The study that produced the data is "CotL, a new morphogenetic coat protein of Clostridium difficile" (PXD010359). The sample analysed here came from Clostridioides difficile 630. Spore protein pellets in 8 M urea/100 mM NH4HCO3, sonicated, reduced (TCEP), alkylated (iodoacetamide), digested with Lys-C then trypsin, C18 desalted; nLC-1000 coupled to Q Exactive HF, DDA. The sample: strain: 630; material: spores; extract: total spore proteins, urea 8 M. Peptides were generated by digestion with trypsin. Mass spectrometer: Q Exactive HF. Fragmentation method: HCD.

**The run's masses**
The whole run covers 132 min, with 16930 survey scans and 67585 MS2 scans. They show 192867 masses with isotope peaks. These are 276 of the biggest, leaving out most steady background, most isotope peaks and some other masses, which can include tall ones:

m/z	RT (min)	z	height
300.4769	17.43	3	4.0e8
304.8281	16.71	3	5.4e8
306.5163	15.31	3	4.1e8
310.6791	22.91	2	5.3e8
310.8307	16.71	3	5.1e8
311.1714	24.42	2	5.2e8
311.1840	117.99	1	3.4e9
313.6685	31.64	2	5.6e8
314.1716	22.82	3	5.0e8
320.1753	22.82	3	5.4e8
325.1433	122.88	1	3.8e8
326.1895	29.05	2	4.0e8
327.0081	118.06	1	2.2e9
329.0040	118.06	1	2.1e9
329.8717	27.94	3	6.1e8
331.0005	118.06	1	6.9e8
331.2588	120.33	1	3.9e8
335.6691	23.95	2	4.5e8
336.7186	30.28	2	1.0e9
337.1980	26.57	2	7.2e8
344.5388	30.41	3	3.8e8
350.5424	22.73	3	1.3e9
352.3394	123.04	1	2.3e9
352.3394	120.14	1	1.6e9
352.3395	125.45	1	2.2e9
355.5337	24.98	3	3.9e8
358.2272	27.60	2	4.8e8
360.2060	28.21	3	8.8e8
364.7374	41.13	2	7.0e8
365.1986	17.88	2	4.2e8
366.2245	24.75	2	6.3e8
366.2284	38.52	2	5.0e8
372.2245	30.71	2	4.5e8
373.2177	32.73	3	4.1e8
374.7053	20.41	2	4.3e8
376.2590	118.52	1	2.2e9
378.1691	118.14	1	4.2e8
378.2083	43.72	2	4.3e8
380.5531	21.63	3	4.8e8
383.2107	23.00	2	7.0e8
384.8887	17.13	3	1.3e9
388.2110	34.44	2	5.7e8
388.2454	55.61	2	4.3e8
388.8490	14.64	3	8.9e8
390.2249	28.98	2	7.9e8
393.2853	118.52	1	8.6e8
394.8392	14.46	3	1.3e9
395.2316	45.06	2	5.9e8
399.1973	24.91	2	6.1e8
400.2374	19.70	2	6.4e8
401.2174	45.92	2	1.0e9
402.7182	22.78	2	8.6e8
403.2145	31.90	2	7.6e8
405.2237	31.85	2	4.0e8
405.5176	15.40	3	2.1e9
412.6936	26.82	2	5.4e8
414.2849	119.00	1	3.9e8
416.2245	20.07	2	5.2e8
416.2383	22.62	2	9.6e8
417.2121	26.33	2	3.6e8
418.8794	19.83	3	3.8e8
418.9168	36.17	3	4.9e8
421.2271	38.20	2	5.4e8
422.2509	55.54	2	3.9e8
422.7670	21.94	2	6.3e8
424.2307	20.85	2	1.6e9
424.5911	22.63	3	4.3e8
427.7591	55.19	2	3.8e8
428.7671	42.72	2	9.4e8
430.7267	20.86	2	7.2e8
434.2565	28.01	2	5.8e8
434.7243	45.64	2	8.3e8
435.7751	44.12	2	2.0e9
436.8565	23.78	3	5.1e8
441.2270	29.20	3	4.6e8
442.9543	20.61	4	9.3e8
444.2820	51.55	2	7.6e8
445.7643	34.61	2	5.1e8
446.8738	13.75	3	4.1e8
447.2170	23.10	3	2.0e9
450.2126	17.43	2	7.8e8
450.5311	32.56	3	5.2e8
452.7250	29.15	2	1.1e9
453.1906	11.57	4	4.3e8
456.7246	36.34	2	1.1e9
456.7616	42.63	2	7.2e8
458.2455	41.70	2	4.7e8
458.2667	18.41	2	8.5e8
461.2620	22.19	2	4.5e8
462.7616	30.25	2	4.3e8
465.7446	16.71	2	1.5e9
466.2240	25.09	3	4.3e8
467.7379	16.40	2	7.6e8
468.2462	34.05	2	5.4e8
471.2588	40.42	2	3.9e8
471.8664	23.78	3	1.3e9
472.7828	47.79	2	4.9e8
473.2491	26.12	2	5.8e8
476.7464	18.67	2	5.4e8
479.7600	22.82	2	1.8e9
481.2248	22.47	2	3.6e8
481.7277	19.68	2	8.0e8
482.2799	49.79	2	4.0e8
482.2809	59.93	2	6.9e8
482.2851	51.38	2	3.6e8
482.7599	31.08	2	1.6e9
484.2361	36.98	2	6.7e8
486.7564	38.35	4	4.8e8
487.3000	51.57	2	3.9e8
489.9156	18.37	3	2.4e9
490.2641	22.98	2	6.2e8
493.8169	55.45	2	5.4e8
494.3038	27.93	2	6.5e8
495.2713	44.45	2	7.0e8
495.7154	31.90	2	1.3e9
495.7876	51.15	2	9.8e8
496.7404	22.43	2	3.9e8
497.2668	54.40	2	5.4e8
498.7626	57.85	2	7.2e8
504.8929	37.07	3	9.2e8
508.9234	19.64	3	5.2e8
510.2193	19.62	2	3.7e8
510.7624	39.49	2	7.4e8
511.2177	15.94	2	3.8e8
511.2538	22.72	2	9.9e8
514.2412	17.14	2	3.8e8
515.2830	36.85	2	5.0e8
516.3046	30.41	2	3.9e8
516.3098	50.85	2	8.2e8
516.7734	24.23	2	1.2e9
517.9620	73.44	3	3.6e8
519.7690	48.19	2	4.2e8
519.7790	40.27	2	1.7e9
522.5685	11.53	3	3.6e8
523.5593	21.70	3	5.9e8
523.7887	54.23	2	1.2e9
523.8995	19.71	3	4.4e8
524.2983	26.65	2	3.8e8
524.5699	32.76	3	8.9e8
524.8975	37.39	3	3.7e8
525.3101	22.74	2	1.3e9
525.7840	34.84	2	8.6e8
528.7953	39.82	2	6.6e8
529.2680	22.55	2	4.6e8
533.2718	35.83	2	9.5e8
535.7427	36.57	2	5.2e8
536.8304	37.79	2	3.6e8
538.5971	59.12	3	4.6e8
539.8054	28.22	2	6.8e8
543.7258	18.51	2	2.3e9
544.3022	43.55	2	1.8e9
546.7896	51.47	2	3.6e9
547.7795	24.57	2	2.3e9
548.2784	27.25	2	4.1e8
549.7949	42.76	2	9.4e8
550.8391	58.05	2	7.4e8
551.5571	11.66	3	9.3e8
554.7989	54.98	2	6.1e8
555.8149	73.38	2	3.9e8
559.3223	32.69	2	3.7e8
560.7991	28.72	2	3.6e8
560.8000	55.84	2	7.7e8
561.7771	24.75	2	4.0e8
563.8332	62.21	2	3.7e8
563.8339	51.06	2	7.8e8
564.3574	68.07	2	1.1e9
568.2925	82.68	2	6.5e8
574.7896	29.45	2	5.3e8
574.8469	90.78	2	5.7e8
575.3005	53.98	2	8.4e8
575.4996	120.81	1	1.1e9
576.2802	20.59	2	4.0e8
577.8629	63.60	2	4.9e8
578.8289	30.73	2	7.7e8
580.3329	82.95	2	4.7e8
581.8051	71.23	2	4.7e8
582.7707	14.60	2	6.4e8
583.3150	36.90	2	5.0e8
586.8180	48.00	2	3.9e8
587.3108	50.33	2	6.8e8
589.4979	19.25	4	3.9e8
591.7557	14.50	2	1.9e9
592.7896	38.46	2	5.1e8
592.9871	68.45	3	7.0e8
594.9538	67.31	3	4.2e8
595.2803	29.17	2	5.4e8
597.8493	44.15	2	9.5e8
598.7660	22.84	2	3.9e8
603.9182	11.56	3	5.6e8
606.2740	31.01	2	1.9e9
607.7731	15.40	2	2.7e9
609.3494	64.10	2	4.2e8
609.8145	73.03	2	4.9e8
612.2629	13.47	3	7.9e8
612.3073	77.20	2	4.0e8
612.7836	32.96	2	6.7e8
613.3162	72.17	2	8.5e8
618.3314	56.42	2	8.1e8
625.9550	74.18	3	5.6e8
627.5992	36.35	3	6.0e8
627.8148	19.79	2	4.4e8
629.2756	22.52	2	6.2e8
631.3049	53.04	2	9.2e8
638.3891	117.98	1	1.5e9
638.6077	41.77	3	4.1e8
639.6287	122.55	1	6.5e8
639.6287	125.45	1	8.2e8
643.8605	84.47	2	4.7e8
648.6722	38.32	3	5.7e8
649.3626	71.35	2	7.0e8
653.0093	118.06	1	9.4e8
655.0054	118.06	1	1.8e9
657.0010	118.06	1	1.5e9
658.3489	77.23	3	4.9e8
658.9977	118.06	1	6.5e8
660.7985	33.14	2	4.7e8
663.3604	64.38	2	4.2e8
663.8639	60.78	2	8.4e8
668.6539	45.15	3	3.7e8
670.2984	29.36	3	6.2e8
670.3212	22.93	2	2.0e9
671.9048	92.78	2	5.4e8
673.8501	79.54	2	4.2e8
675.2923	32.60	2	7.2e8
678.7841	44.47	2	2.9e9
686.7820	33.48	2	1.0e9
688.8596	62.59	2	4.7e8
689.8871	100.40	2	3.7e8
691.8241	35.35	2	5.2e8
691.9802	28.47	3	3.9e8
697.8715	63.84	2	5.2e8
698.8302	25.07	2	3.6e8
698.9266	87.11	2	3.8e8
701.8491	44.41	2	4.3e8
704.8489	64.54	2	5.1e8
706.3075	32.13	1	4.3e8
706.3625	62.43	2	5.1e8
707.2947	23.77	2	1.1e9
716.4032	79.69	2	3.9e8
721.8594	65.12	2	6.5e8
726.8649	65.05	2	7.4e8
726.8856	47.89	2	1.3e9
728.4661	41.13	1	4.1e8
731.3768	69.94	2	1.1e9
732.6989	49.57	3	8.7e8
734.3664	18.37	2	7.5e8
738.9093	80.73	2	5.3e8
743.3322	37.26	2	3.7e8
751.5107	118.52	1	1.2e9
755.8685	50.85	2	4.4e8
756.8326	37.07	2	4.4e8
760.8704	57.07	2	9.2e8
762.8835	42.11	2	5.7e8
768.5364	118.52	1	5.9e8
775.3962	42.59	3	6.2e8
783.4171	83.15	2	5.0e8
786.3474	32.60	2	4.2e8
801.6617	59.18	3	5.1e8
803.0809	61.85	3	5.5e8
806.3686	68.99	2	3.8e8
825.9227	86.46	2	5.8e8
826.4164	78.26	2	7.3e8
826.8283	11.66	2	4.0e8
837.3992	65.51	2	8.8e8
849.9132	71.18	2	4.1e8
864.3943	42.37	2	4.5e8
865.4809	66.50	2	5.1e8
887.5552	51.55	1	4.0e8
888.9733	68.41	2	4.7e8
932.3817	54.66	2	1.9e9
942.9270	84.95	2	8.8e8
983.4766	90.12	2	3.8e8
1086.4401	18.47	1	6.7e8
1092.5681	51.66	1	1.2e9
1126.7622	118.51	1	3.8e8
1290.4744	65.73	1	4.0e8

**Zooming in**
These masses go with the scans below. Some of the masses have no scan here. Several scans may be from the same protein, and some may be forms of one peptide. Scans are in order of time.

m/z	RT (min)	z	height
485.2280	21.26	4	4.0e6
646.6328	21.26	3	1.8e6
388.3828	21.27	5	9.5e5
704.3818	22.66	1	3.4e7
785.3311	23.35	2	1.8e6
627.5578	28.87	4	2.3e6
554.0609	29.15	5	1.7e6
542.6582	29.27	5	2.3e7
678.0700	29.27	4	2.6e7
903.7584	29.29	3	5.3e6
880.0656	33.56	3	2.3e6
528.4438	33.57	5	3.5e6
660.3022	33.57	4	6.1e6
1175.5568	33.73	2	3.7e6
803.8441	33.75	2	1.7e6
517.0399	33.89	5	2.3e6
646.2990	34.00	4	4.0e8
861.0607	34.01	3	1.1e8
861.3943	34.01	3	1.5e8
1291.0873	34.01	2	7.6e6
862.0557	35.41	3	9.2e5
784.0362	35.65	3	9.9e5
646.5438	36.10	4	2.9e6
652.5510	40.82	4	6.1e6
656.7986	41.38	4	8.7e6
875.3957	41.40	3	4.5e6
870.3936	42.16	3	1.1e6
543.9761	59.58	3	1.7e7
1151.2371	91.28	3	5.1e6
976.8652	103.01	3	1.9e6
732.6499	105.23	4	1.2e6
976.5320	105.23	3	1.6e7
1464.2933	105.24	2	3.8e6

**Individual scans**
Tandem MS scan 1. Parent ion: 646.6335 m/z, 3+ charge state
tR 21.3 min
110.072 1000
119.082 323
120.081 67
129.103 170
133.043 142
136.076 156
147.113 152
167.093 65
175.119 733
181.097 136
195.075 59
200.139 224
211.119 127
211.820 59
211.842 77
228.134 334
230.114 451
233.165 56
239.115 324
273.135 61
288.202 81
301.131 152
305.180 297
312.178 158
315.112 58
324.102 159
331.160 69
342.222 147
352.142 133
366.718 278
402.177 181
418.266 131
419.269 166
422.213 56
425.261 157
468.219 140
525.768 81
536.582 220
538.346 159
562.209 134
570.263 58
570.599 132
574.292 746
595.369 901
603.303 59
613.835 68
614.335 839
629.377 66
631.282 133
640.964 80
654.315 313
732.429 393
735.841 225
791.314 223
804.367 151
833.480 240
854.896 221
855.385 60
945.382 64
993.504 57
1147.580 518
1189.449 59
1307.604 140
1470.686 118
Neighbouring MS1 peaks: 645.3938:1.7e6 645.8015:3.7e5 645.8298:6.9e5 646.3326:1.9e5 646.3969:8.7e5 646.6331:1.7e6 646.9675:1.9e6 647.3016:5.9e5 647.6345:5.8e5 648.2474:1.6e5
Fragment assignments: 175.119 [y1], 312.178 [y2], 425.261 [y3], 538.346 [y4], 595.369 [y5], 732.429 [y6], 366.718 [y6^2], 833.480 [y7], 993.504 [y8], 525.768 [y9^2], 1147.580 [y10], 574.292 [y10^2], 1307.604 [y11], 654.315 [y11^2], 1470.686 [y12], 735.841 [y12^2], 804.367 [y13^2], 536.582 [y13^3], 854.896 [y14^2], 570.263 [y14^3], 230.114 [b2], 331.160 [b3], 468.219 [b4], 631.282 [b5], 791.314 [b6], 945.382 [b8], 1189.449 [b10-17], 640.964 [precursor-17^3], 211.119 [TH-28 internal], 239.115 [TH internal], 273.135 [HY-28 internal], 301.131 [HY internal], 315.112 [C(+57.02)PG internal], 324.102 [YC(+57.02) internal], 402.177 [THY internal], 562.209 [THYC(+57.02) internal], 110.072 [Imm-H], 133.043 [Imm-C(cam)], 136.076 [Imm-Y]
Peptide matches:
1. TQTHYC(+57.02)PGC(+57.02)THGIIHR - 0.99

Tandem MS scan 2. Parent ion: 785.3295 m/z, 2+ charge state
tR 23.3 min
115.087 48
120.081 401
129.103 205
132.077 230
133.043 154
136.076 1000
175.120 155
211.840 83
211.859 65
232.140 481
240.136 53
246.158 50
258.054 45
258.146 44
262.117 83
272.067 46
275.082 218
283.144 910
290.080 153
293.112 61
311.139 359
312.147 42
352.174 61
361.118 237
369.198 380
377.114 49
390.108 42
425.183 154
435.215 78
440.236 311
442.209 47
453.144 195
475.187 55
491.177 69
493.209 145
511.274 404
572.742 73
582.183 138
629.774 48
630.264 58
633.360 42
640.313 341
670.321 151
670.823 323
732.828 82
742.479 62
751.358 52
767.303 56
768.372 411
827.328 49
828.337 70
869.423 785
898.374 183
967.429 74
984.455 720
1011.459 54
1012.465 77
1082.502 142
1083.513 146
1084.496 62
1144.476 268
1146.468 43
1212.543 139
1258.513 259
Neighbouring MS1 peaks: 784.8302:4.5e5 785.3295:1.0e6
Fragment assignments: 175.120 [y1], 232.140 [y2], 369.198 [y3], 440.236 [y4], 511.274 [y5], 640.313 [y6], 768.372 [y7], 869.423 [y8], 435.215 [y8^2], 984.455 [y9], 1144.476 [y10], 572.742 [y10^2], 1258.513 [y11], 629.774 [y11^2], 311.139 [b2], 425.183 [b3], 352.174 [y3-17], 312.147 [y6-17^2], 751.358 [y7-17], 967.429 [y9-17], 283.144 [a2], 262.117 [FN internal], 275.082 [NC(+57.02) internal], 377.114 [C(+57.02)DT internal], 390.108 [NC(+57.02)D internal], 120.081 [Imm-F], 133.043 [Imm-C(cam)], 136.076 [Imm-Y]
Peptide matches:
1. YFNC(+57.02)DTQEAAHGR isolated at M+1 - 0.99

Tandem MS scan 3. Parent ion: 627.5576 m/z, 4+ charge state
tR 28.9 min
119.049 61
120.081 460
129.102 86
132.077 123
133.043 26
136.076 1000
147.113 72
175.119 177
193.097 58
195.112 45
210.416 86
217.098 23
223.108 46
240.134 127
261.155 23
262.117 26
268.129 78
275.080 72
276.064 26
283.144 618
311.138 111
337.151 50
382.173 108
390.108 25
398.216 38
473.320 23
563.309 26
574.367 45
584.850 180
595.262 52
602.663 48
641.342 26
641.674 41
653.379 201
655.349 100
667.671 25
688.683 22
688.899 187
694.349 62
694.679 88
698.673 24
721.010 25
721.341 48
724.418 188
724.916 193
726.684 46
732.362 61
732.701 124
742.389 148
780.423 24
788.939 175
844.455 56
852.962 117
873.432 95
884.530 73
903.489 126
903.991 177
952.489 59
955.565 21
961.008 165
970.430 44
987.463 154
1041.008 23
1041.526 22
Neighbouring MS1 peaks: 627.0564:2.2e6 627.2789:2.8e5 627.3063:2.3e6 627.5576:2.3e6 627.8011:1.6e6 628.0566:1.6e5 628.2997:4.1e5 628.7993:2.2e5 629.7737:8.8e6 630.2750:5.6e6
Fragment assignments: 175.119 [y1], 473.320 [y4], 574.367 [y5], 884.530 [y9], 955.565 [y10], 584.850 [y12^2], 653.379 [y13^2], 688.899 [y14^2], 724.418 [y15^2], 788.939 [y16^2], 852.962 [y17^2], 903.489 [y18^2], 602.663 [y18^3], 961.008 [y19^2], 694.349 [y20^3], 732.362 [y21^3], 311.138 [b2], 780.423 [y16-17^2], 844.455 [y17-17^2], 952.489 [y19-17^2], 283.144 [a2], 240.134 [APA internal], 262.117 [FN internal], 275.080 [NC(+57.02) internal], 276.064 [C(+57.02)D internal], 390.108 [NC(+57.02)D internal], 120.081 [Imm-F], 133.043 [Imm-C(cam)], 136.076 [Imm-Y], 694.679 [y20^3+i], 724.916 [y15^2+i], 732.701 [y21^3+i], 903.991 [y18^2+i]
Peptide matches:
1. YFNC(+57.02)DTQEAAHGRAPAAATGIKR isolated at M+2 - 0.98

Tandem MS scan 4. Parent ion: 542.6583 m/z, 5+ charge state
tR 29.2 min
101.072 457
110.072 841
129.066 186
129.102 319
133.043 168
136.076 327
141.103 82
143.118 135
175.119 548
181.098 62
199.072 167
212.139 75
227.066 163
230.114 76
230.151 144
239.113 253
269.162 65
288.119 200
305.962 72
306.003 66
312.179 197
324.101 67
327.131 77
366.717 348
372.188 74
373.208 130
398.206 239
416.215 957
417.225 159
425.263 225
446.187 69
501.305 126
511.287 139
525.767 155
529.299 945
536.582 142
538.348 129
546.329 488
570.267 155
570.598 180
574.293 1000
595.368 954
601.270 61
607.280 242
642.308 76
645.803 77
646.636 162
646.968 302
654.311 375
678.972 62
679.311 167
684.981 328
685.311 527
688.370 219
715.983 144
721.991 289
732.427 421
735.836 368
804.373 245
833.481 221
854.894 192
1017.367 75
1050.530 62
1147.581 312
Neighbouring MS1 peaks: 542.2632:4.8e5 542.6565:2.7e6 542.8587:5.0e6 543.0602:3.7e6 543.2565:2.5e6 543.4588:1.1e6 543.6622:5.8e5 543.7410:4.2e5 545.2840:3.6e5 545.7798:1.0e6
Relative to scan 1, the neutral mass is about 771.38 Da heavier. Recurring here: scan 1's y10, y10^2, y11^2, y12^2, y13^2, y13^3, y14^2 and y14^3.
Fragment assignments: 175.119 [y1], 312.179 [y2], 425.263 [y3], 538.348 [y4], 595.368 [y5], 732.427 [y6], 366.717 [y6^2], 833.481 [y7], 1050.530 [y9], 525.767 [y9^2], 1147.581 [y10], 574.293 [y10^2], 654.311 [y11^2], 735.836 [y12^2], 804.373 [y13^2], 536.582 [y13^3], 854.894 [y14^2], 570.267 [y14^3], 646.636 [y16^3], 684.981 [y17^3], 230.151 [b2], 416.215 [b4], 529.299 [b5], 645.803 [y11-17^2], 212.139 [b2-18], 398.206 [b4-18], 511.287 [b5-18], 501.305 [a5], 230.114 [TQ internal], 239.113 [TH internal], 288.119 [TEG internal], 324.101 [YC(+57.02) internal], 446.187 [DTQT internal], 101.072 [Imm-Q], 110.072 [Imm-H], 133.043 [Imm-C(cam)], 136.076 [Imm-Y], 570.598 [y14^3+i], 646.968 [y16^3+i], 685.311 [y17^3+i]
Peptide matches:
1. KTEGLQDTQTHYC(+57.02)PGC(+57.02)THGIIHR - 0.99

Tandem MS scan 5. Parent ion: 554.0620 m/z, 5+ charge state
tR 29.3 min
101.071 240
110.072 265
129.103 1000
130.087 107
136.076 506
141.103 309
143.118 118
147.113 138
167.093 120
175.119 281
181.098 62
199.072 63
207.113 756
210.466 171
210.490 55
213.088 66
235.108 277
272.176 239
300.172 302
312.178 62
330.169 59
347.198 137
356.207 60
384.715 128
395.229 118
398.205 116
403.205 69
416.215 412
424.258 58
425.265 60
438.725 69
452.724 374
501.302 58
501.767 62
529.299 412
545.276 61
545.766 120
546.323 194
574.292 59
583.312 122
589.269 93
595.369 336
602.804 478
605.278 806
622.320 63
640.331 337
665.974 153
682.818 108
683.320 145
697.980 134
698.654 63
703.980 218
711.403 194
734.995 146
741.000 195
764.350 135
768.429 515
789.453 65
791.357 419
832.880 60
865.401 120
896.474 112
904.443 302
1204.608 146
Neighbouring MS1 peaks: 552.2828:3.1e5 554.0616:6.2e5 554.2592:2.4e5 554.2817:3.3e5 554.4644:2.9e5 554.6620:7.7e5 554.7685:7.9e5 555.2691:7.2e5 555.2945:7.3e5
Relative to scan 4, this peptide measures about 57.02 Da heavier. The peaks in common include that scan's b4, b5, y1, y2, y3 and y5. Shifted by that mass, divided by the ion's charge: that scan's y6 to 789.453, y6^2 to 395.229, y10 to 1204.608, y10^2 to 602.804, y11^2 to 682.818.
Fragment assignments: 175.119 [y1], 312.178 [y2], 425.265 [y3], 595.369 [y5], 789.453 [y6], 395.229 [y6^2], 1204.608 [y10], 602.804 [y10^2], 682.818 [y11^2], 764.350 [y12^2], 832.880 [y13^2], 589.269 [y14^3], 703.980 [y17^3], 416.215 [b4], 529.299 [b5], 545.276 [y9-18^2], 545.766 [y9-17^2], 398.205 [b4-18], 640.331 [b6-17], 501.302 [a5], 101.071 [Imm-Q], 110.072 [Imm-H], 136.076 [Imm-Y], 683.320 [y11^2+i]
Peptide matches:
1. KTEGLQDTQTHYC(+57.02)PGC(+57.02)TH(+57.02)GIIHR - 0.75
2. none of these - 0.25

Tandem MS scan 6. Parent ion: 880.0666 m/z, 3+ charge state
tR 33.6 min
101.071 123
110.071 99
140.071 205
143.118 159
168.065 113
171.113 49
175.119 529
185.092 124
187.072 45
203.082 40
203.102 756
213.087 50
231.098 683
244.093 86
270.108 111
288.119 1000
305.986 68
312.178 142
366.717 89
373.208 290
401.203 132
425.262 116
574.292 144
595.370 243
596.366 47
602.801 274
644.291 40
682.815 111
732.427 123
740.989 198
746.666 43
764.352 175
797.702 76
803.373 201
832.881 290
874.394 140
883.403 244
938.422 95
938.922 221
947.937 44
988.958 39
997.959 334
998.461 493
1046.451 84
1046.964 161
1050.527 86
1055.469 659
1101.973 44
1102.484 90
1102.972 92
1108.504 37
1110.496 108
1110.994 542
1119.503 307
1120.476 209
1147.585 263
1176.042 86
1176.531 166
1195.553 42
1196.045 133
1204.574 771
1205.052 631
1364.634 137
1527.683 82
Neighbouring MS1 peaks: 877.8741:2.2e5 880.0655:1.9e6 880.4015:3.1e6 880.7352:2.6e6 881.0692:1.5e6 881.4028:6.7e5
Fragment assignments: nothing assigned
Peptide matches: not identified

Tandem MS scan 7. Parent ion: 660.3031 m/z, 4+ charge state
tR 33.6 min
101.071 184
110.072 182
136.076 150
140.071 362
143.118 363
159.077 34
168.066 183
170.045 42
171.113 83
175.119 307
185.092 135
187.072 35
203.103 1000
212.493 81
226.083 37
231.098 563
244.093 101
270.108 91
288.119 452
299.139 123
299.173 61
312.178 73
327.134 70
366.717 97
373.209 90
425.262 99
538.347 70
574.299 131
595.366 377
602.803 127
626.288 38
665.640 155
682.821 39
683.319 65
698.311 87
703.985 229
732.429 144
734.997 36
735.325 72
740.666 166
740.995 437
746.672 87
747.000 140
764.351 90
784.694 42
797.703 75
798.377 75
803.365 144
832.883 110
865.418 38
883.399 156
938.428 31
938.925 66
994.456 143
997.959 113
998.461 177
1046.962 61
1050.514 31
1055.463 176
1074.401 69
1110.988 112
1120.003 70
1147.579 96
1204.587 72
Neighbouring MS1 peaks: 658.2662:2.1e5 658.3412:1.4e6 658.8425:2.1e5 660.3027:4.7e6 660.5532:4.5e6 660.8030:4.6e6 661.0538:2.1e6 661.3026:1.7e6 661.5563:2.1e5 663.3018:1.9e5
Fragment assignments: nothing assigned
Peptide matches: not identified

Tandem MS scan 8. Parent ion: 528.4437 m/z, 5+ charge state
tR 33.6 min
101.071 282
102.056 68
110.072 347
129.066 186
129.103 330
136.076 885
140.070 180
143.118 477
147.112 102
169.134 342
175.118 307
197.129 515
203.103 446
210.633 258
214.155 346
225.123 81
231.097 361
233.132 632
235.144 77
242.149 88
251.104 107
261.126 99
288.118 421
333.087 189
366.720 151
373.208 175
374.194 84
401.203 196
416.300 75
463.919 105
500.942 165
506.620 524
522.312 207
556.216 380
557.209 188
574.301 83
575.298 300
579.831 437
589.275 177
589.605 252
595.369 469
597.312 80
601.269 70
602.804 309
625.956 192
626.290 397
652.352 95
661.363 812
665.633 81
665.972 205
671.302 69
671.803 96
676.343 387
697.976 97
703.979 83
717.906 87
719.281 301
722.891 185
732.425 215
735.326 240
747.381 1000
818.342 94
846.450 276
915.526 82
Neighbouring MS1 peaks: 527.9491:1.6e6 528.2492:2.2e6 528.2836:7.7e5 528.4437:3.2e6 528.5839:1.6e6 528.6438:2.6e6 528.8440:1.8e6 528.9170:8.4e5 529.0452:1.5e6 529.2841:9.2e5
Fragment assignments: nothing assigned
Peptide matches: unknown

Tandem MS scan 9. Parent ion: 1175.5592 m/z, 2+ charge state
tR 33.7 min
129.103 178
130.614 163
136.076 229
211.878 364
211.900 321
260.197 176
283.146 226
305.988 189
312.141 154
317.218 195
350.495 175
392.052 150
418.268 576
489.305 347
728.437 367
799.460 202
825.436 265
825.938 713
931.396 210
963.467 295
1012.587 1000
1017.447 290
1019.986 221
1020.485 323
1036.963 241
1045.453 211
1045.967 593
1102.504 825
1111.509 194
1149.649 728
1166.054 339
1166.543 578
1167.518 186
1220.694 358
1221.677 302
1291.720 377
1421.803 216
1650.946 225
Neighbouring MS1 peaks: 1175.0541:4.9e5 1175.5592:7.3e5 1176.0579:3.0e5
Fragment assignments: 260.197 [y2], 317.218 [y3], 418.268 [y4], 489.305 [y5], 728.437 [y8], 799.460 [y9], 1012.587 [y11], 1149.649 [y12], 1220.694 [y13], 1291.720 [y14], 825.938 [y17^2], 963.467 [y19^2], 1020.485 [y20^2], 931.396 [b17^2], 1017.447 [b19^2], 1045.967 [b20^2], 1102.504 [b21^2], 129.103 [y1-18], 1036.963 [b20-18^2], 283.146 [a2], 1166.543 [precursor-18^2], 136.076 [Imm-Y]
Peptide matches:
1. YFNC(+57.02)DTQ(+0.98)EAAHGRAPAAATGIK - 0.40
2. YFNC(+57.02)DTQEAAHGRAPAAATGIK isolated at M+1 - 0.30
3. YFN(+0.98)C(+57.02)DTQEAAHGRAPAAATGIK - 0.15
Either deamidation, or the instrument picked a heavier isotope.

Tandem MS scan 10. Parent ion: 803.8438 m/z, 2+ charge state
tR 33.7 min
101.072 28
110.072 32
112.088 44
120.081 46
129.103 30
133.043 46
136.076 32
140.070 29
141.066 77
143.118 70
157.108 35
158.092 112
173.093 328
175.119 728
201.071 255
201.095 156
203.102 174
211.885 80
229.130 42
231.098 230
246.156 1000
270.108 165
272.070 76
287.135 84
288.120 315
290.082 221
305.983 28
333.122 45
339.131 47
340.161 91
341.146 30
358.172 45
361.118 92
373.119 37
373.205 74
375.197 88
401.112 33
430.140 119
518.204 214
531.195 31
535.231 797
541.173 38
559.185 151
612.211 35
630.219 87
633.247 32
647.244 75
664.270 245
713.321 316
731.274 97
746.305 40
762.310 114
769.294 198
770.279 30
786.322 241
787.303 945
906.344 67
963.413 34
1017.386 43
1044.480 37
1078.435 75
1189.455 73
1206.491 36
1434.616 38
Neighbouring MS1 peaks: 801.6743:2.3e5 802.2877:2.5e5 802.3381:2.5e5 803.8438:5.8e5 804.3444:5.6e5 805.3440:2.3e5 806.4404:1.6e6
Fragment assignments: 173.093 [y2], 333.122 [y3], 633.247 [y5], 963.413 [y8], 1078.435 [y9], 1206.491 [y10], 231.098 [b2], 288.120 [b3], 1434.616 [b12], 1189.455 [y10-17], 270.108 [b3-18], 203.102 [a2], 101.072 [Imm-Q], 110.072 [Imm-H], 133.043 [Imm-C(cam)], 136.076 [Imm-Y]
Peptide matches:
1. TEGLQDTQTHYC(+57.02)PG - 0.99

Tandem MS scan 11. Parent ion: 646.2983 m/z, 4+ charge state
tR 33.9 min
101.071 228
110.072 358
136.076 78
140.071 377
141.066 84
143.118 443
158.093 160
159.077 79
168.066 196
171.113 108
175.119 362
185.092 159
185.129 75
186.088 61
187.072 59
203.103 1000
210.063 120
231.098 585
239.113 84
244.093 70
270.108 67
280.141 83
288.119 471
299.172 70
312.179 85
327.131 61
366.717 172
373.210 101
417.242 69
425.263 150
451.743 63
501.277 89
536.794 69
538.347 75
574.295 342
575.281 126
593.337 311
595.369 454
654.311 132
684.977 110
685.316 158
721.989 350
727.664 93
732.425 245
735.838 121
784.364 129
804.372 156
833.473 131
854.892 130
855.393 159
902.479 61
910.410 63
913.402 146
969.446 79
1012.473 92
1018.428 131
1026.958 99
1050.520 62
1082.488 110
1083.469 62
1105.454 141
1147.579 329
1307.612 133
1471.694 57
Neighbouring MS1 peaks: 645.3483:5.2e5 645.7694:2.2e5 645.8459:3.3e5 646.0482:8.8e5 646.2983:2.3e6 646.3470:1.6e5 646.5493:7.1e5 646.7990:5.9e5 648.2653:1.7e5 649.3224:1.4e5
Fragment assignments: 175.119 [y1], 312.179 [y2], 425.263 [y3], 538.347 [y4], 595.369 [y5], 732.425 [y6], 366.717 [y6^2], 833.473 [y7], 417.242 [y7^2], 1050.520 [y9], 1147.579 [y10], 574.295 [y10^2], 1307.612 [y11], 654.311 [y11^2], 735.838 [y12^2], 804.372 [y13^2], 854.892 [y14^2], 969.446 [y16^2], 1026.958 [y17^2], 684.977 [y17^3], 727.664 [y18^3], 784.364 [y20^3], 231.098 [b2], 288.119 [b3], 158.093 [y1-17], 910.410 [y15-17^2], 1082.488 [y18-17^2], 270.108 [b3-18], 855.393 [b8-18], 203.103 [a2], 143.118 [GL-28 internal], 159.077 [EG-28 internal], 171.113 [GL internal], 187.072 [EG internal], 239.113 [TH internal], 244.093 [QD internal], 299.172 [GLQ internal], 101.071 [Imm-Q], 110.072 [Imm-H], 136.076 [Imm-Y], 685.316 [y17^3+i]
Peptide matches:
1. TEGLQDTQTHYC(+57.02)PGC(+57.02)THGIIHR isolated at M+1 - 0.99

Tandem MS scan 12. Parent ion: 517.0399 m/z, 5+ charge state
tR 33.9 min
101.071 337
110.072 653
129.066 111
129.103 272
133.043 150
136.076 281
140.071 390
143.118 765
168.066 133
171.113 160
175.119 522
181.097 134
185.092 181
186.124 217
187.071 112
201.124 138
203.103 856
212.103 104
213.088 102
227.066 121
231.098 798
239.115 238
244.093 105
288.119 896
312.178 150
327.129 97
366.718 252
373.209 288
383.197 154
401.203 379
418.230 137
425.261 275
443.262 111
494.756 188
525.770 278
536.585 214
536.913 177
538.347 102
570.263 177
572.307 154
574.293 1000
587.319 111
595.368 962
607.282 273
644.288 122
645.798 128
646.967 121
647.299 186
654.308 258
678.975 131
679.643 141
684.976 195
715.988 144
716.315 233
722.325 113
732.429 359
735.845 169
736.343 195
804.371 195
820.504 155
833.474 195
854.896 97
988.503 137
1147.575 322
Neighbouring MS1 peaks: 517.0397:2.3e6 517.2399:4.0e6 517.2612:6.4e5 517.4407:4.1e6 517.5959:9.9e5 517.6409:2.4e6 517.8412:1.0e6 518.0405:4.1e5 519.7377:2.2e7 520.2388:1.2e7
Against scan 4, the neutral mass is about 128.09 Da lighter. The peaks in common include that scan's y10^2, y11^2, y12^2, y13^2, y13^3, y14^2, y14^3 and y17^3. Shifted by that mass: scan 4's b4 to 288.119 (b3 here), b5 to 401.203 (b4 here).
Fragment assignments: 175.119 [y1], 312.178 [y2], 425.261 [y3], 538.347 [y4], 595.368 [y5], 732.429 [y6], 366.718 [y6^2], 833.474 [y7], 525.770 [y9^2], 1147.575 [y10], 574.293 [y10^2], 383.197 [y10^3], 654.308 [y11^2], 735.845 [y12^2], 804.371 [y13^2], 536.585 [y13^3], 854.896 [y14^2], 570.263 [y14^3], 684.976 [y17^3], 231.098 [b2], 288.119 [b3], 401.203 [b4], 644.288 [b6], 645.798 [y11-17^2], 213.088 [b2-18], 203.103 [a2], 373.209 [a4], 143.118 [GL-28 internal], 171.113 [GL internal], 187.071 [EG internal], 239.115 [TH internal], 244.093 [QD internal], 101.071 [Imm-Q], 110.072 [Imm-H], 133.043 [Imm-C(cam)], 136.076 [Imm-Y], 736.343 [y12^2+i]
Peptide matches:
1. TEGLQDTQTHYC(+57.02)PGC(+57.02)THGIIHR - 0.99

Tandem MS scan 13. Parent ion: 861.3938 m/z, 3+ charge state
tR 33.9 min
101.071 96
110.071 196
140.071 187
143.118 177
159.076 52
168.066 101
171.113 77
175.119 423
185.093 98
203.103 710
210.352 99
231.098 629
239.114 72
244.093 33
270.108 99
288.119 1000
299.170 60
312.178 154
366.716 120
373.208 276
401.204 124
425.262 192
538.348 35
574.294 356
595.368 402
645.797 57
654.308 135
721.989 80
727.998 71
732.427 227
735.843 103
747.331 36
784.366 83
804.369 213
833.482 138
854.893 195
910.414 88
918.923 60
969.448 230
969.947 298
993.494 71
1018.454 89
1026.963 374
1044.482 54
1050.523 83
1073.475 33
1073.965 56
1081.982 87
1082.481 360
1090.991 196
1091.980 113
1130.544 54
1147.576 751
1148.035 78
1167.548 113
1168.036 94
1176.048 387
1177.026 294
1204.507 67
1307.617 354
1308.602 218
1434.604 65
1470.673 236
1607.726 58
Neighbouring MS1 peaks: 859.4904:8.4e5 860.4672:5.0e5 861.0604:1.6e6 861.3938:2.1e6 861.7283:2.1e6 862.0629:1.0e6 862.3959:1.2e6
Fragment assignments: 175.119 [y1], 312.178 [y2], 425.262 [y3], 538.348 [y4], 595.368 [y5], 732.427 [y6], 366.716 [y6^2], 833.482 [y7], 1050.523 [y9], 1147.576 [y10], 574.294 [y10^2], 1307.617 [y11], 654.308 [y11^2], 1470.673 [y12], 735.843 [y12^2], 1607.726 [y13], 804.369 [y13^2], 854.893 [y14^2], 918.923 [y15^2], 969.448 [y16^2], 1026.963 [y17^2], 1090.991 [y18^2], 1176.048 [y20^2], 784.366 [y20^3], 231.098 [b2], 288.119 [b3], 401.204 [b4], 1434.604 [b12], 1130.544 [y10-17], 645.797 [y11-17^2], 910.414 [y15-17^2], 1018.454 [y17-17^2], 1081.982 [y18-18^2], 1082.481 [y18-17^2], 270.108 [b3-18], 203.103 [a2], 373.208 [a4], 143.118 [GL-28 internal], 171.113 [GL internal], 239.114 [TH internal], 244.093 [QD internal], 299.170 [GLQ internal], 101.071 [Imm-Q], 110.071 [Imm-H], 969.947 [y16^2+i]
Peptide matches:
1. TEGLQDTQTHYC(+57.02)PGC(+57.02)THGIIHR isolated at M+1 - 0.99

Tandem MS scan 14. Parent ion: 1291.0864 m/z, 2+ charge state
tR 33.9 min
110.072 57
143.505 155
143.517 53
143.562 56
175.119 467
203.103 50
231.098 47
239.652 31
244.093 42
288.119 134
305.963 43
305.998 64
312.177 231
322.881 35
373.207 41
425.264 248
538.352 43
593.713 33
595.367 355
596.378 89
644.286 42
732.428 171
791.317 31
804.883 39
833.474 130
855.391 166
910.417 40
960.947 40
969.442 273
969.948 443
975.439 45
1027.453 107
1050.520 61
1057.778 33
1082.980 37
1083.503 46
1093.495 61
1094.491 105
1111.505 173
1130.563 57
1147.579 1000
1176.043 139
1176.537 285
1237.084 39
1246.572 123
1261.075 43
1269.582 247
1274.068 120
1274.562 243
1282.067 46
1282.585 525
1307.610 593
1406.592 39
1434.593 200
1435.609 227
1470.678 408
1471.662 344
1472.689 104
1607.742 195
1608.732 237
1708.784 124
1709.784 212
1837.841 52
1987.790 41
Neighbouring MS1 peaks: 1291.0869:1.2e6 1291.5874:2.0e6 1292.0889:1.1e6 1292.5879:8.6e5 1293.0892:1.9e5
Same neutral mass as scan 12, in a different charge state and at about the same time. The peaks in common include that scan's y1, y2, y3, y4, y5, y6, y7 and y10.
Fragment assignments: 175.119 [y1], 312.177 [y2], 425.264 [y3], 538.352 [y4], 595.367 [y5], 732.428 [y6], 833.474 [y7], 1050.520 [y9], 1147.579 [y10], 1307.610 [y11], 1470.678 [y12], 1607.742 [y13], 1708.784 [y14], 969.442 [y16^2], 1176.043 [y20^2], 231.098 [b2], 288.119 [b3], 644.286 [b6], 1111.505 [b10], 1274.562 [b11], 1434.593 [b12], 1130.563 [y10-17], 910.417 [y15-17^2], 960.947 [y16-17^2], 855.391 [b8-18], 1093.495 [b10-18], 1094.491 [b10-17], 203.103 [a2], 1083.503 [a10], 1246.572 [a11], 1282.067 [precursor-18^2], 1282.585 [precursor-17^2], 244.093 [QD internal], 110.072 [Imm-H], 969.948 [y16^2+i], 1176.537 [y20^2+i], 1435.609 [b12+i], 1608.732 [y13+i], 1709.784 [y14+i]
Peptide matches:
1. TEGLQDTQTHYC(+57.02)PGC(+57.02)THGIIHR - 0.99

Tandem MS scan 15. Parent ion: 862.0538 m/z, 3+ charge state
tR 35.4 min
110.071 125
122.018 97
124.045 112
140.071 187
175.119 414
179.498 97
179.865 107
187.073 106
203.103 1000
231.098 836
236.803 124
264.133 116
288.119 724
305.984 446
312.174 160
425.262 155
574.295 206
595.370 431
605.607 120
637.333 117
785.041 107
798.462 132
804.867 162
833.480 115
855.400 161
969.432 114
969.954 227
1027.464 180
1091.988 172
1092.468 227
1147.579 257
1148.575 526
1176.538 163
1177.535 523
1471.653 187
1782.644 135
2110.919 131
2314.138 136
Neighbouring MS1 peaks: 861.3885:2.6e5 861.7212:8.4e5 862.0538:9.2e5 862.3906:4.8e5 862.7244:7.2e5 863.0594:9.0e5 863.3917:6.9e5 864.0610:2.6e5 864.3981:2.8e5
Fragment assignments: 175.119 [y1], 312.174 [y2], 425.262 [y3], 595.370 [y5], 833.480 [y7], 1147.579 [y10], 574.295 [y10^2], 969.954 [y16^2], 1027.464 [y17^2], 1176.538 [y20^2], 231.098 [b2], 288.119 [b3], 203.103 [a2], 855.400 [precursor-18^3], 187.073 [EG internal], 110.071 [Imm-H], 1148.575 [y10+i]
Peptide matches:
1. TEGLQDTQ(+0.98)THYC(+57.02)PGC(+57.02)THGIIHR isolated at M+2 - 0.85
2. none of these - 0.15

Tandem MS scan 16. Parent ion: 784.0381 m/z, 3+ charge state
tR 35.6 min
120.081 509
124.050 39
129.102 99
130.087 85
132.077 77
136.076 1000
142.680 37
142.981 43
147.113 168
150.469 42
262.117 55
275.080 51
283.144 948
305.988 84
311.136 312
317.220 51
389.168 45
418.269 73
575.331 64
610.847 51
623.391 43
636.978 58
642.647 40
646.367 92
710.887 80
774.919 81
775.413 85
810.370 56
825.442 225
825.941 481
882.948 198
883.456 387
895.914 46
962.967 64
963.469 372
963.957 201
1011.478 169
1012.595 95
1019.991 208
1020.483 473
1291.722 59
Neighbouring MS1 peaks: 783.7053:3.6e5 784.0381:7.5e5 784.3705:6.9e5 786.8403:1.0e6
Fragment assignments: 147.113 [y1], 317.220 [y3], 418.269 [y4], 1012.595 [y11], 575.331 [y12^2], 610.847 [y13^2], 1291.722 [y14], 646.367 [y14^2], 710.887 [y15^2], 774.919 [y16^2], 825.442 [y17^2], 882.948 [y18^2], 962.967 [y19^2], 1019.991 [y20^2], 311.136 [b2], 129.102 [y1-18], 130.087 [y1-17], 1011.478 [y20-17^2], 283.144 [a2], 262.117 [FN internal], 275.080 [NC(+57.02) internal], 120.081 [Imm-F], 136.076 [Imm-Y], 825.941 [y17^2+i], 883.456 [y18^2+i], 963.469 [y19^2+i]
Peptide matches:
1. YFNC(+57.02)DTQEAAHGRAPAAATGIK isolated at M+1 - 0.90
2. YFN(+0.98)C(+57.02)DTQEAAHGRAPAAATGIK - 0.05
Either deamidation, or the instrument picked a heavier isotope.

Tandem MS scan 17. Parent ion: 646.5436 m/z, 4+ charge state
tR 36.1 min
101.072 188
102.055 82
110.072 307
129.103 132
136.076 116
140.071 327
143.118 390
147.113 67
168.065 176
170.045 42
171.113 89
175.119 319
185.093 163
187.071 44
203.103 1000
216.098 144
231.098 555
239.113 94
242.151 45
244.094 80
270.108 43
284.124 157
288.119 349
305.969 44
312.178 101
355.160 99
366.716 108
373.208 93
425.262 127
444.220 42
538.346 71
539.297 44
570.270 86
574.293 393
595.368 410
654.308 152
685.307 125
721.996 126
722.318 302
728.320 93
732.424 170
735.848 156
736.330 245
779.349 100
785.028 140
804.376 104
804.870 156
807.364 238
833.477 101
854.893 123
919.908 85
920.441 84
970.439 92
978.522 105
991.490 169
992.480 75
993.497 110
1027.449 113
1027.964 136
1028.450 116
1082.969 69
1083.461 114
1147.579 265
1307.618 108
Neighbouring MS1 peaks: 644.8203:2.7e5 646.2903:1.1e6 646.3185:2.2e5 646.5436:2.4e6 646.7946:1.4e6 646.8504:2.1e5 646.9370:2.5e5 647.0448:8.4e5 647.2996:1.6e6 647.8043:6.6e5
Fragment assignments: 175.119 [y1], 312.178 [y2], 425.262 [y3], 538.346 [y4], 595.368 [y5], 732.424 [y6], 366.716 [y6^2], 833.477 [y7], 993.497 [y8], 1147.579 [y10], 574.293 [y10^2], 1307.618 [y11], 654.308 [y11^2], 735.848 [y12^2], 804.376 [y13^2], 854.893 [y14^2], 570.270 [y14^3], 1027.449 [y17^2], 685.307 [y17^3], 231.098 [b2], 288.119 [b3], 1082.969 [y18-17^2], 270.108 [b3-18], 203.103 [a2], 143.118 [GL-28 internal], 171.113 [GL internal], 187.071 [EG internal], 216.098 [QD-28 internal], 239.113 [TH internal], 242.151 [LQ internal], 244.094 [QD internal], 101.072 [Imm-Q], 102.055 [Imm-E], 110.072 [Imm-H], 136.076 [Imm-Y], 1083.461 [y18-17^2+i]
Peptide matches:
1. TEGLQDTQ(+0.98)THYC(+57.02)PGC(+57.02)THGIIHR isolated at M+1 - 0.65
2. TEGLQ(+0.98)DTQTHYC(+57.02)PGC(+57.02)THGIIHR isolated at M+1 - 0.20
3. none of these - 0.15

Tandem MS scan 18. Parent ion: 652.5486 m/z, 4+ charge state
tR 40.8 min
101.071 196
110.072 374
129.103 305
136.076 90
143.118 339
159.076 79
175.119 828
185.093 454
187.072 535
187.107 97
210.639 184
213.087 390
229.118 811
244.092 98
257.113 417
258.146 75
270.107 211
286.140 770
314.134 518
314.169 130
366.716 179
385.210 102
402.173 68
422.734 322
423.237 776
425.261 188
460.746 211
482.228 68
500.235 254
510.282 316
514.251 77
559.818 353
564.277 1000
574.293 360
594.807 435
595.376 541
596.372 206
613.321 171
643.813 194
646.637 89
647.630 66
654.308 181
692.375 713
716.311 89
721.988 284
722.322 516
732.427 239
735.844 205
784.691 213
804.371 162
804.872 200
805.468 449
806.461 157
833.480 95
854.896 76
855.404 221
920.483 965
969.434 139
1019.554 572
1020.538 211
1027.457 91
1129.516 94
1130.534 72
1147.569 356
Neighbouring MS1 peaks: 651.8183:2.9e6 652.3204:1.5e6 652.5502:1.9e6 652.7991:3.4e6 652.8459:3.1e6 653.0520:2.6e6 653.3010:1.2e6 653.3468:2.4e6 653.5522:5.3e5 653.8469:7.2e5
Against scan 12, this peptide measures about 26.00 Da heavier. Recurring here: scan 12's y6^2, y7, y10, y10^2, y11^2, y12^2, y13^2 and y14^2.
Fragment assignments: 175.119 [y1], 425.261 [y3], 595.376 [y5], 732.427 [y6], 366.716 [y6^2], 833.480 [y7], 1147.569 [y10], 574.293 [y10^2], 654.308 [y11^2], 735.844 [y12^2], 804.371 [y13^2], 854.896 [y14^2], 969.434 [y16^2], 646.637 [y16^3], 257.113 [b2], 314.134 [b3], 229.118 [a2], 286.140 [a3], 101.071 [Imm-Q], 110.072 [Imm-H], 136.076 [Imm-Y], 804.872 [y13^2+i]
Peptide matches:
1. (+26.02)-TEGLQDTQTHYC(+57.02)PGC(+57.02)THGIIHR - 0.70
2. none of these - 0.30

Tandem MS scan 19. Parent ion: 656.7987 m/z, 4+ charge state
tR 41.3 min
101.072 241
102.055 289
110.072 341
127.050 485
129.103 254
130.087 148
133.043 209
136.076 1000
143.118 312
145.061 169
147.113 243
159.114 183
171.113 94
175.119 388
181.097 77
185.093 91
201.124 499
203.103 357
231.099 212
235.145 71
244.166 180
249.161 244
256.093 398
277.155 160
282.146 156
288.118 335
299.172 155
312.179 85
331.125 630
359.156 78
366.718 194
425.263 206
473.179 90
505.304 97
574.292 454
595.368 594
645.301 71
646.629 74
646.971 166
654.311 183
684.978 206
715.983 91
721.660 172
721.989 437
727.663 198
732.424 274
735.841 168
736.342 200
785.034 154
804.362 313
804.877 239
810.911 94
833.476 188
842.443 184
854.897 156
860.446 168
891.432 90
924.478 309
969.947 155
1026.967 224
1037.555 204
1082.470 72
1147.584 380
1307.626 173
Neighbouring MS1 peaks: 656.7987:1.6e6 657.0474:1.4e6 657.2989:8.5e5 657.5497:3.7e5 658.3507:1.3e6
Compared with scan 12, the neutral mass is about 43.00 Da heavier. Recurring here: scan 12's y7, y10, y10^2, y11^2, y12^2, y13^2, y14^2 and y17^3. Shifted by that mass: that scan's b3 to 331.125.
Fragment assignments: 175.119 [y1], 312.179 [y2], 425.263 [y3], 595.368 [y5], 732.424 [y6], 366.718 [y6^2], 833.476 [y7], 1147.584 [y10], 574.292 [y10^2], 1307.626 [y11], 654.311 [y11^2], 735.841 [y12^2], 804.362 [y13^2], 854.897 [y14^2], 646.629 [y16^3], 1026.967 [y17^2], 684.978 [y17^3], 727.663 [y18^3], 145.061 [b1], 331.125 [b3], 645.301 [y11-18^2], 1082.470 [y18-17^2], 256.093 [b2-18], 143.118 [GL-28 internal], 171.113 [GL internal], 299.172 [GLQ internal], 101.072 [Imm-Q], 102.055 [Imm-E], 110.072 [Imm-H], 133.043 [Imm-C(cam)], 136.076 [Imm-Y], 736.342 [y12^2+i]
Peptide matches:
1. (+43.01)-TEGLQDTQTHYC(+57.02)PGC(+57.02)THGIIHR - 0.85
2. none of these - 0.15

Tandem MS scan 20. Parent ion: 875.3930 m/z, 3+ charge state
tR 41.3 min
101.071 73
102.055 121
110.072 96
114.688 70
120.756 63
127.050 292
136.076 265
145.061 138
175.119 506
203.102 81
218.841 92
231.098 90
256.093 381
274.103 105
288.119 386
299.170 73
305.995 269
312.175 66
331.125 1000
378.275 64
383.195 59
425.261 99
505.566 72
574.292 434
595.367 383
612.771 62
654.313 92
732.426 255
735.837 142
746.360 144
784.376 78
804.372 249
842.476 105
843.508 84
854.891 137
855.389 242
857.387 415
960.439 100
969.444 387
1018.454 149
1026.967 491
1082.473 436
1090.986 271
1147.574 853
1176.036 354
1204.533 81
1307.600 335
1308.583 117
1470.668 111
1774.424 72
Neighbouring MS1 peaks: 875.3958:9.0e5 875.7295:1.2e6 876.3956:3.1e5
The same neutral mass as scan 19, at another charge and at about the same time. Recurring here: that scan's y10, y10^2, y11, y11^2, y12^2, y13^2, y14^2 and y17^2.
Fragment assignments: 175.119 [y1], 312.175 [y2], 425.261 [y3], 595.367 [y5], 732.426 [y6], 1147.574 [y10], 574.292 [y10^2], 1307.600 [y11], 654.313 [y11^2], 1470.668 [y12], 735.837 [y12^2], 804.372 [y13^2], 854.891 [y14^2], 969.444 [y16^2], 1026.967 [y17^2], 1090.986 [y18^2], 1176.036 [y20^2], 145.061 [b1], 274.103 [b2], 331.125 [b3], 960.439 [y16-18^2], 1018.454 [y17-17^2], 1082.473 [y18-17^2], 256.093 [b2-18], 299.170 [GLQ internal], 101.071 [Imm-Q], 102.055 [Imm-E], 110.072 [Imm-H], 136.076 [Imm-Y], 855.389 [y14^2+i]
Peptide matches:
1. (+43.01)-TEGLQDTQTHYC(+57.02)PGC(+57.02)THGIIHR - 0.90

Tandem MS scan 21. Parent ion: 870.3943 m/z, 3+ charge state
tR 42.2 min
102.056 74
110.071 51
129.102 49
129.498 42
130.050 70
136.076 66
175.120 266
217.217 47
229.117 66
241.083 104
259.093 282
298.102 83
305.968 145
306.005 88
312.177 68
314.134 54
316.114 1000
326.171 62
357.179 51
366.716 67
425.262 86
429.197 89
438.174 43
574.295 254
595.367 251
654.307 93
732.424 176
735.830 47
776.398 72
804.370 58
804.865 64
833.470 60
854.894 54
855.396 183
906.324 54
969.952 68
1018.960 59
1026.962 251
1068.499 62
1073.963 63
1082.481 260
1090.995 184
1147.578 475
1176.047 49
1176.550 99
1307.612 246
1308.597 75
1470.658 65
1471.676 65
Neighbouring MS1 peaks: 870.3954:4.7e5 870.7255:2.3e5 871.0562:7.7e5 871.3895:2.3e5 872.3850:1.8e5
Against scan 12, the neutral mass is about 28.00 Da heavier. Recurring here: that scan's y6^2, y7, y10, y10^2, y11^2, y12^2, y13^2 and y14^2. Moved by the same mass: that scan's b2 to 259.093, b3 to 316.114, b4 to 429.197.
Fragment assignments: 175.120 [y1], 312.177 [y2], 425.262 [y3], 595.367 [y5], 732.424 [y6], 366.716 [y6^2], 833.470 [y7], 1147.578 [y10], 574.295 [y10^2], 1307.612 [y11], 654.307 [y11^2], 1470.658 [y12], 735.830 [y12^2], 804.370 [y13^2], 854.894 [y14^2], 1026.962 [y17^2], 1090.995 [y18^2], 1176.047 [y20^2], 130.050 [b1], 259.093 [b2], 316.114 [b3], 429.197 [b4], 1082.481 [y18-17^2], 241.083 [b2-18], 298.102 [b3-18], 102.056 [a1], 357.179 [LQD internal], 110.071 [Imm-H], 136.076 [Imm-Y], 804.865 [y13^2+i], 1176.550 [y20^2+i]
Peptide matches:
1. (+27.99)-TEGLQDTQTHYC(+57.02)PGC(+57.02)THGIIHR - 0.90

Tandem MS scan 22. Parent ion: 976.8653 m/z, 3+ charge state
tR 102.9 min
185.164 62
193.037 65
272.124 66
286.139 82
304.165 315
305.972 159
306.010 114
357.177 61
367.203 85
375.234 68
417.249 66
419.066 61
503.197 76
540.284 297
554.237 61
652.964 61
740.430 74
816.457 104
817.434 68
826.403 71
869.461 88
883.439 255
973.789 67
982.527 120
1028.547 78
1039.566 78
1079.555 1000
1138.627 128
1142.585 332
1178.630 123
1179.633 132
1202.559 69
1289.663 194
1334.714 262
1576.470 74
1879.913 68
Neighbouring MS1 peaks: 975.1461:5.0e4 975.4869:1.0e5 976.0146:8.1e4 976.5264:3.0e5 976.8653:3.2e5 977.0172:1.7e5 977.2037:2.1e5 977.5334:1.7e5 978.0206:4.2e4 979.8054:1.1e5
Fragment assignments: 367.203 [y3], 826.403 [y7], 883.439 [y8], 1079.555 [y10], 540.284 [y10^2], 1178.630 [y11], 1334.714 [y13], 740.430 [b7], 869.461 [b8], 982.527 [b9], 1039.566 [b10], 1138.627 [b11], 185.164 [a2], 286.139 [VGE internal], 357.177 [LGDA internal], 1179.633 [y11+i]
Peptide matches:
1. LVGEVLEELGVLGDAVGVVPVGC(+57.02)SVLGYK isolated at M+1 - 0.90

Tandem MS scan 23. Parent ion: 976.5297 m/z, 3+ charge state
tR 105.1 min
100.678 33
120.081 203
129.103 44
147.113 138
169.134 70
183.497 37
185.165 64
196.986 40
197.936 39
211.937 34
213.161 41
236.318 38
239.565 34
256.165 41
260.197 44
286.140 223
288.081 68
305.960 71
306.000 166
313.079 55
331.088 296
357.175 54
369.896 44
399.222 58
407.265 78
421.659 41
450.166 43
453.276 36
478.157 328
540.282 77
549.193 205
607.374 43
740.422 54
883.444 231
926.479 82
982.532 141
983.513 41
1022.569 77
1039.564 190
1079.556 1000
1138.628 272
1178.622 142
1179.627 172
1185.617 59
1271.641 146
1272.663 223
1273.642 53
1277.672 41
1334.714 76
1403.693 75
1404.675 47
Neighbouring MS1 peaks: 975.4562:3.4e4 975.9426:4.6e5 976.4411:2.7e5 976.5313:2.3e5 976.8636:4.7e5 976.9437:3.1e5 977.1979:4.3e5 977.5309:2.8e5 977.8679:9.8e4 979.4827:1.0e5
Fragment assignments: 147.113 [y1], 883.444 [y8], 1079.556 [y10], 540.282 [y10^2], 1178.622 [y11], 1277.672 [y12], 1334.714 [y13], 213.161 [b2], 399.222 [b4], 740.422 [b7], 982.532 [b9], 1039.564 [b10], 1138.628 [b11], 129.103 [y1-18], 185.165 [a2], 256.165 [VGV internal], 286.140 [VGE internal], 357.175 [LGDA internal], 1179.627 [y11+i]
Peptide matches:
1. LVGEVLEELGVLGDAVGVVPVGC(+57.02)SVLGYK - 0.90

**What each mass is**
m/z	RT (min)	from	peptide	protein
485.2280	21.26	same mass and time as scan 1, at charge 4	TQTHYC(+57.02)PGC(+57.02)THGIIHR	Ferredoxin/flavodoxin oxidoreductase,beta subunit (Q18CK7)
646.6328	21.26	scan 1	TQTHYC(+57.02)PGC(+57.02)THGIIHR	Ferredoxin/flavodoxin oxidoreductase,beta subunit (Q18CK7)
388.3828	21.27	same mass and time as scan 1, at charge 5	TQTHYC(+57.02)PGC(+57.02)THGIIHR	Ferredoxin/flavodoxin oxidoreductase,beta subunit (Q18CK7)
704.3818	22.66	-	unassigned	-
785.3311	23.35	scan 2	YFNC(+57.02)DTQEAAHGR isolated at M+1	Ferredoxin/flavodoxin oxidoreductase,beta subunit (Q18CK7)
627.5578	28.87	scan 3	YFNC(+57.02)DTQEAAHGRAPAAATGIKR isolated at M+2	Ferredoxin/flavodoxin oxidoreductase,beta subunit (Q18CK7)
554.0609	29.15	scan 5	KTEGLQDTQTHYC(+57.02)PGC(+57.02)TH(+57.02)GIIHR (uncertain)	Ferredoxin/flavodoxin oxidoreductase,beta subunit (Q18CK7), if the peptide is right
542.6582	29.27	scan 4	KTEGLQDTQTHYC(+57.02)PGC(+57.02)THGIIHR	Ferredoxin/flavodoxin oxidoreductase,beta subunit (Q18CK7)
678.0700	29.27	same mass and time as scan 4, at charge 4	KTEGLQDTQTHYC(+57.02)PGC(+57.02)THGIIHR	Ferredoxin/flavodoxin oxidoreductase,beta subunit (Q18CK7)
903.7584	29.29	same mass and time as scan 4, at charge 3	KTEGLQDTQTHYC(+57.02)PGC(+57.02)THGIIHR	Ferredoxin/flavodoxin oxidoreductase,beta subunit (Q18CK7)
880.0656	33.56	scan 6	unassigned	-
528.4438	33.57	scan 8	unassigned	-
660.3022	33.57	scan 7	unassigned	-
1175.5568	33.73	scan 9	YFNC(+57.02)DTQ(+0.98)EAAHGRAPAAATGIK (uncertain)	Ferredoxin/flavodoxin oxidoreductase,beta subunit (Q18CK7)
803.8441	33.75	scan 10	TEGLQDTQTHYC(+57.02)PG	Ferredoxin/flavodoxin oxidoreductase,beta subunit (Q18CK7)
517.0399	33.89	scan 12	TEGLQDTQTHYC(+57.02)PGC(+57.02)THGIIHR	Ferredoxin/flavodoxin oxidoreductase,beta subunit (Q18CK7)
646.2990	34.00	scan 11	TEGLQDTQTHYC(+57.02)PGC(+57.02)THGIIHR isolated at M+1	Ferredoxin/flavodoxin oxidoreductase,beta subunit (Q18CK7)
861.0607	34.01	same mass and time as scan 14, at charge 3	TEGLQDTQTHYC(+57.02)PGC(+57.02)THGIIHR	Ferredoxin/flavodoxin oxidoreductase,beta subunit (Q18CK7)
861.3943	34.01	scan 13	TEGLQDTQTHYC(+57.02)PGC(+57.02)THGIIHR isolated at M+1	Ferredoxin/flavodoxin oxidoreductase,beta subunit (Q18CK7)
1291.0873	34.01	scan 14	TEGLQDTQTHYC(+57.02)PGC(+57.02)THGIIHR	Ferredoxin/flavodoxin oxidoreductase,beta subunit (Q18CK7)
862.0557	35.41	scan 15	TEGLQDTQ(+0.98)THYC(+57.02)PGC(+57.02)THGIIHR isolated at M+2	Ferredoxin/flavodoxin oxidoreductase,beta subunit (Q18CK7)
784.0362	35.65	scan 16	YFNC(+57.02)DTQEAAHGRAPAAATGIK isolated at M+1	Ferredoxin/flavodoxin oxidoreductase,beta subunit (Q18CK7)
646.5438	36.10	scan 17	TEGLQDTQ(+0.98)THYC(+57.02)PGC(+57.02)THGIIHR isolated at M+1 (uncertain)	Ferredoxin/flavodoxin oxidoreductase,beta subunit (Q18CK7)
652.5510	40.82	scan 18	(+26.02)-TEGLQDTQTHYC(+57.02)PGC(+57.02)THGIIHR (uncertain)	Ferredoxin/flavodoxin oxidoreductase,beta subunit (Q18CK7), if the peptide is right
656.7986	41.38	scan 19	(+43.01)-TEGLQDTQTHYC(+57.02)PGC(+57.02)THGIIHR	Ferredoxin/flavodoxin oxidoreductase,beta subunit (Q18CK7)
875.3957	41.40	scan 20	(+43.01)-TEGLQDTQTHYC(+57.02)PGC(+57.02)THGIIHR	Ferredoxin/flavodoxin oxidoreductase,beta subunit (Q18CK7)
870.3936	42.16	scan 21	(+27.99)-TEGLQDTQTHYC(+57.02)PGC(+57.02)THGIIHR	Ferredoxin/flavodoxin oxidoreductase,beta subunit (Q18CK7)
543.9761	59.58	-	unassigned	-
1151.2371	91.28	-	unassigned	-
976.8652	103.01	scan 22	LVGEVLEELGVLGDAVGVVPVGC(+57.02)SVLGYK isolated at M+1	Ferredoxin/flavodoxin oxidoreductase,beta subunit (Q18CK7)
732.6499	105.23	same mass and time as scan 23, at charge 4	LVGEVLEELGVLGDAVGVVPVGC(+57.02)SVLGYK	Ferredoxin/flavodoxin oxidoreductase,beta subunit (Q18CK7)
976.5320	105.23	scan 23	LVGEVLEELGVLGDAVGVVPVGC(+57.02)SVLGYK	Ferredoxin/flavodoxin oxidoreductase,beta subunit (Q18CK7)
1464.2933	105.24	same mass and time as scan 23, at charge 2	LVGEVLEELGVLGDAVGVVPVGC(+57.02)SVLGYK	Ferredoxin/flavodoxin oxidoreductase,beta subunit (Q18CK7)

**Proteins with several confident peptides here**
- Scans 1, 2, 3, 4, 9, 10, 11, 12, 13, 14, 15, 16, 17, 19, 20, 21, 22 and 23: 8 peptides of Ferredoxin/flavodoxin oxidoreductase,beta subunit (CD630_01170, Q18CK7). These scans cover residues 7-81 of its 250 residues. Scans 5 and 18 may belong here too.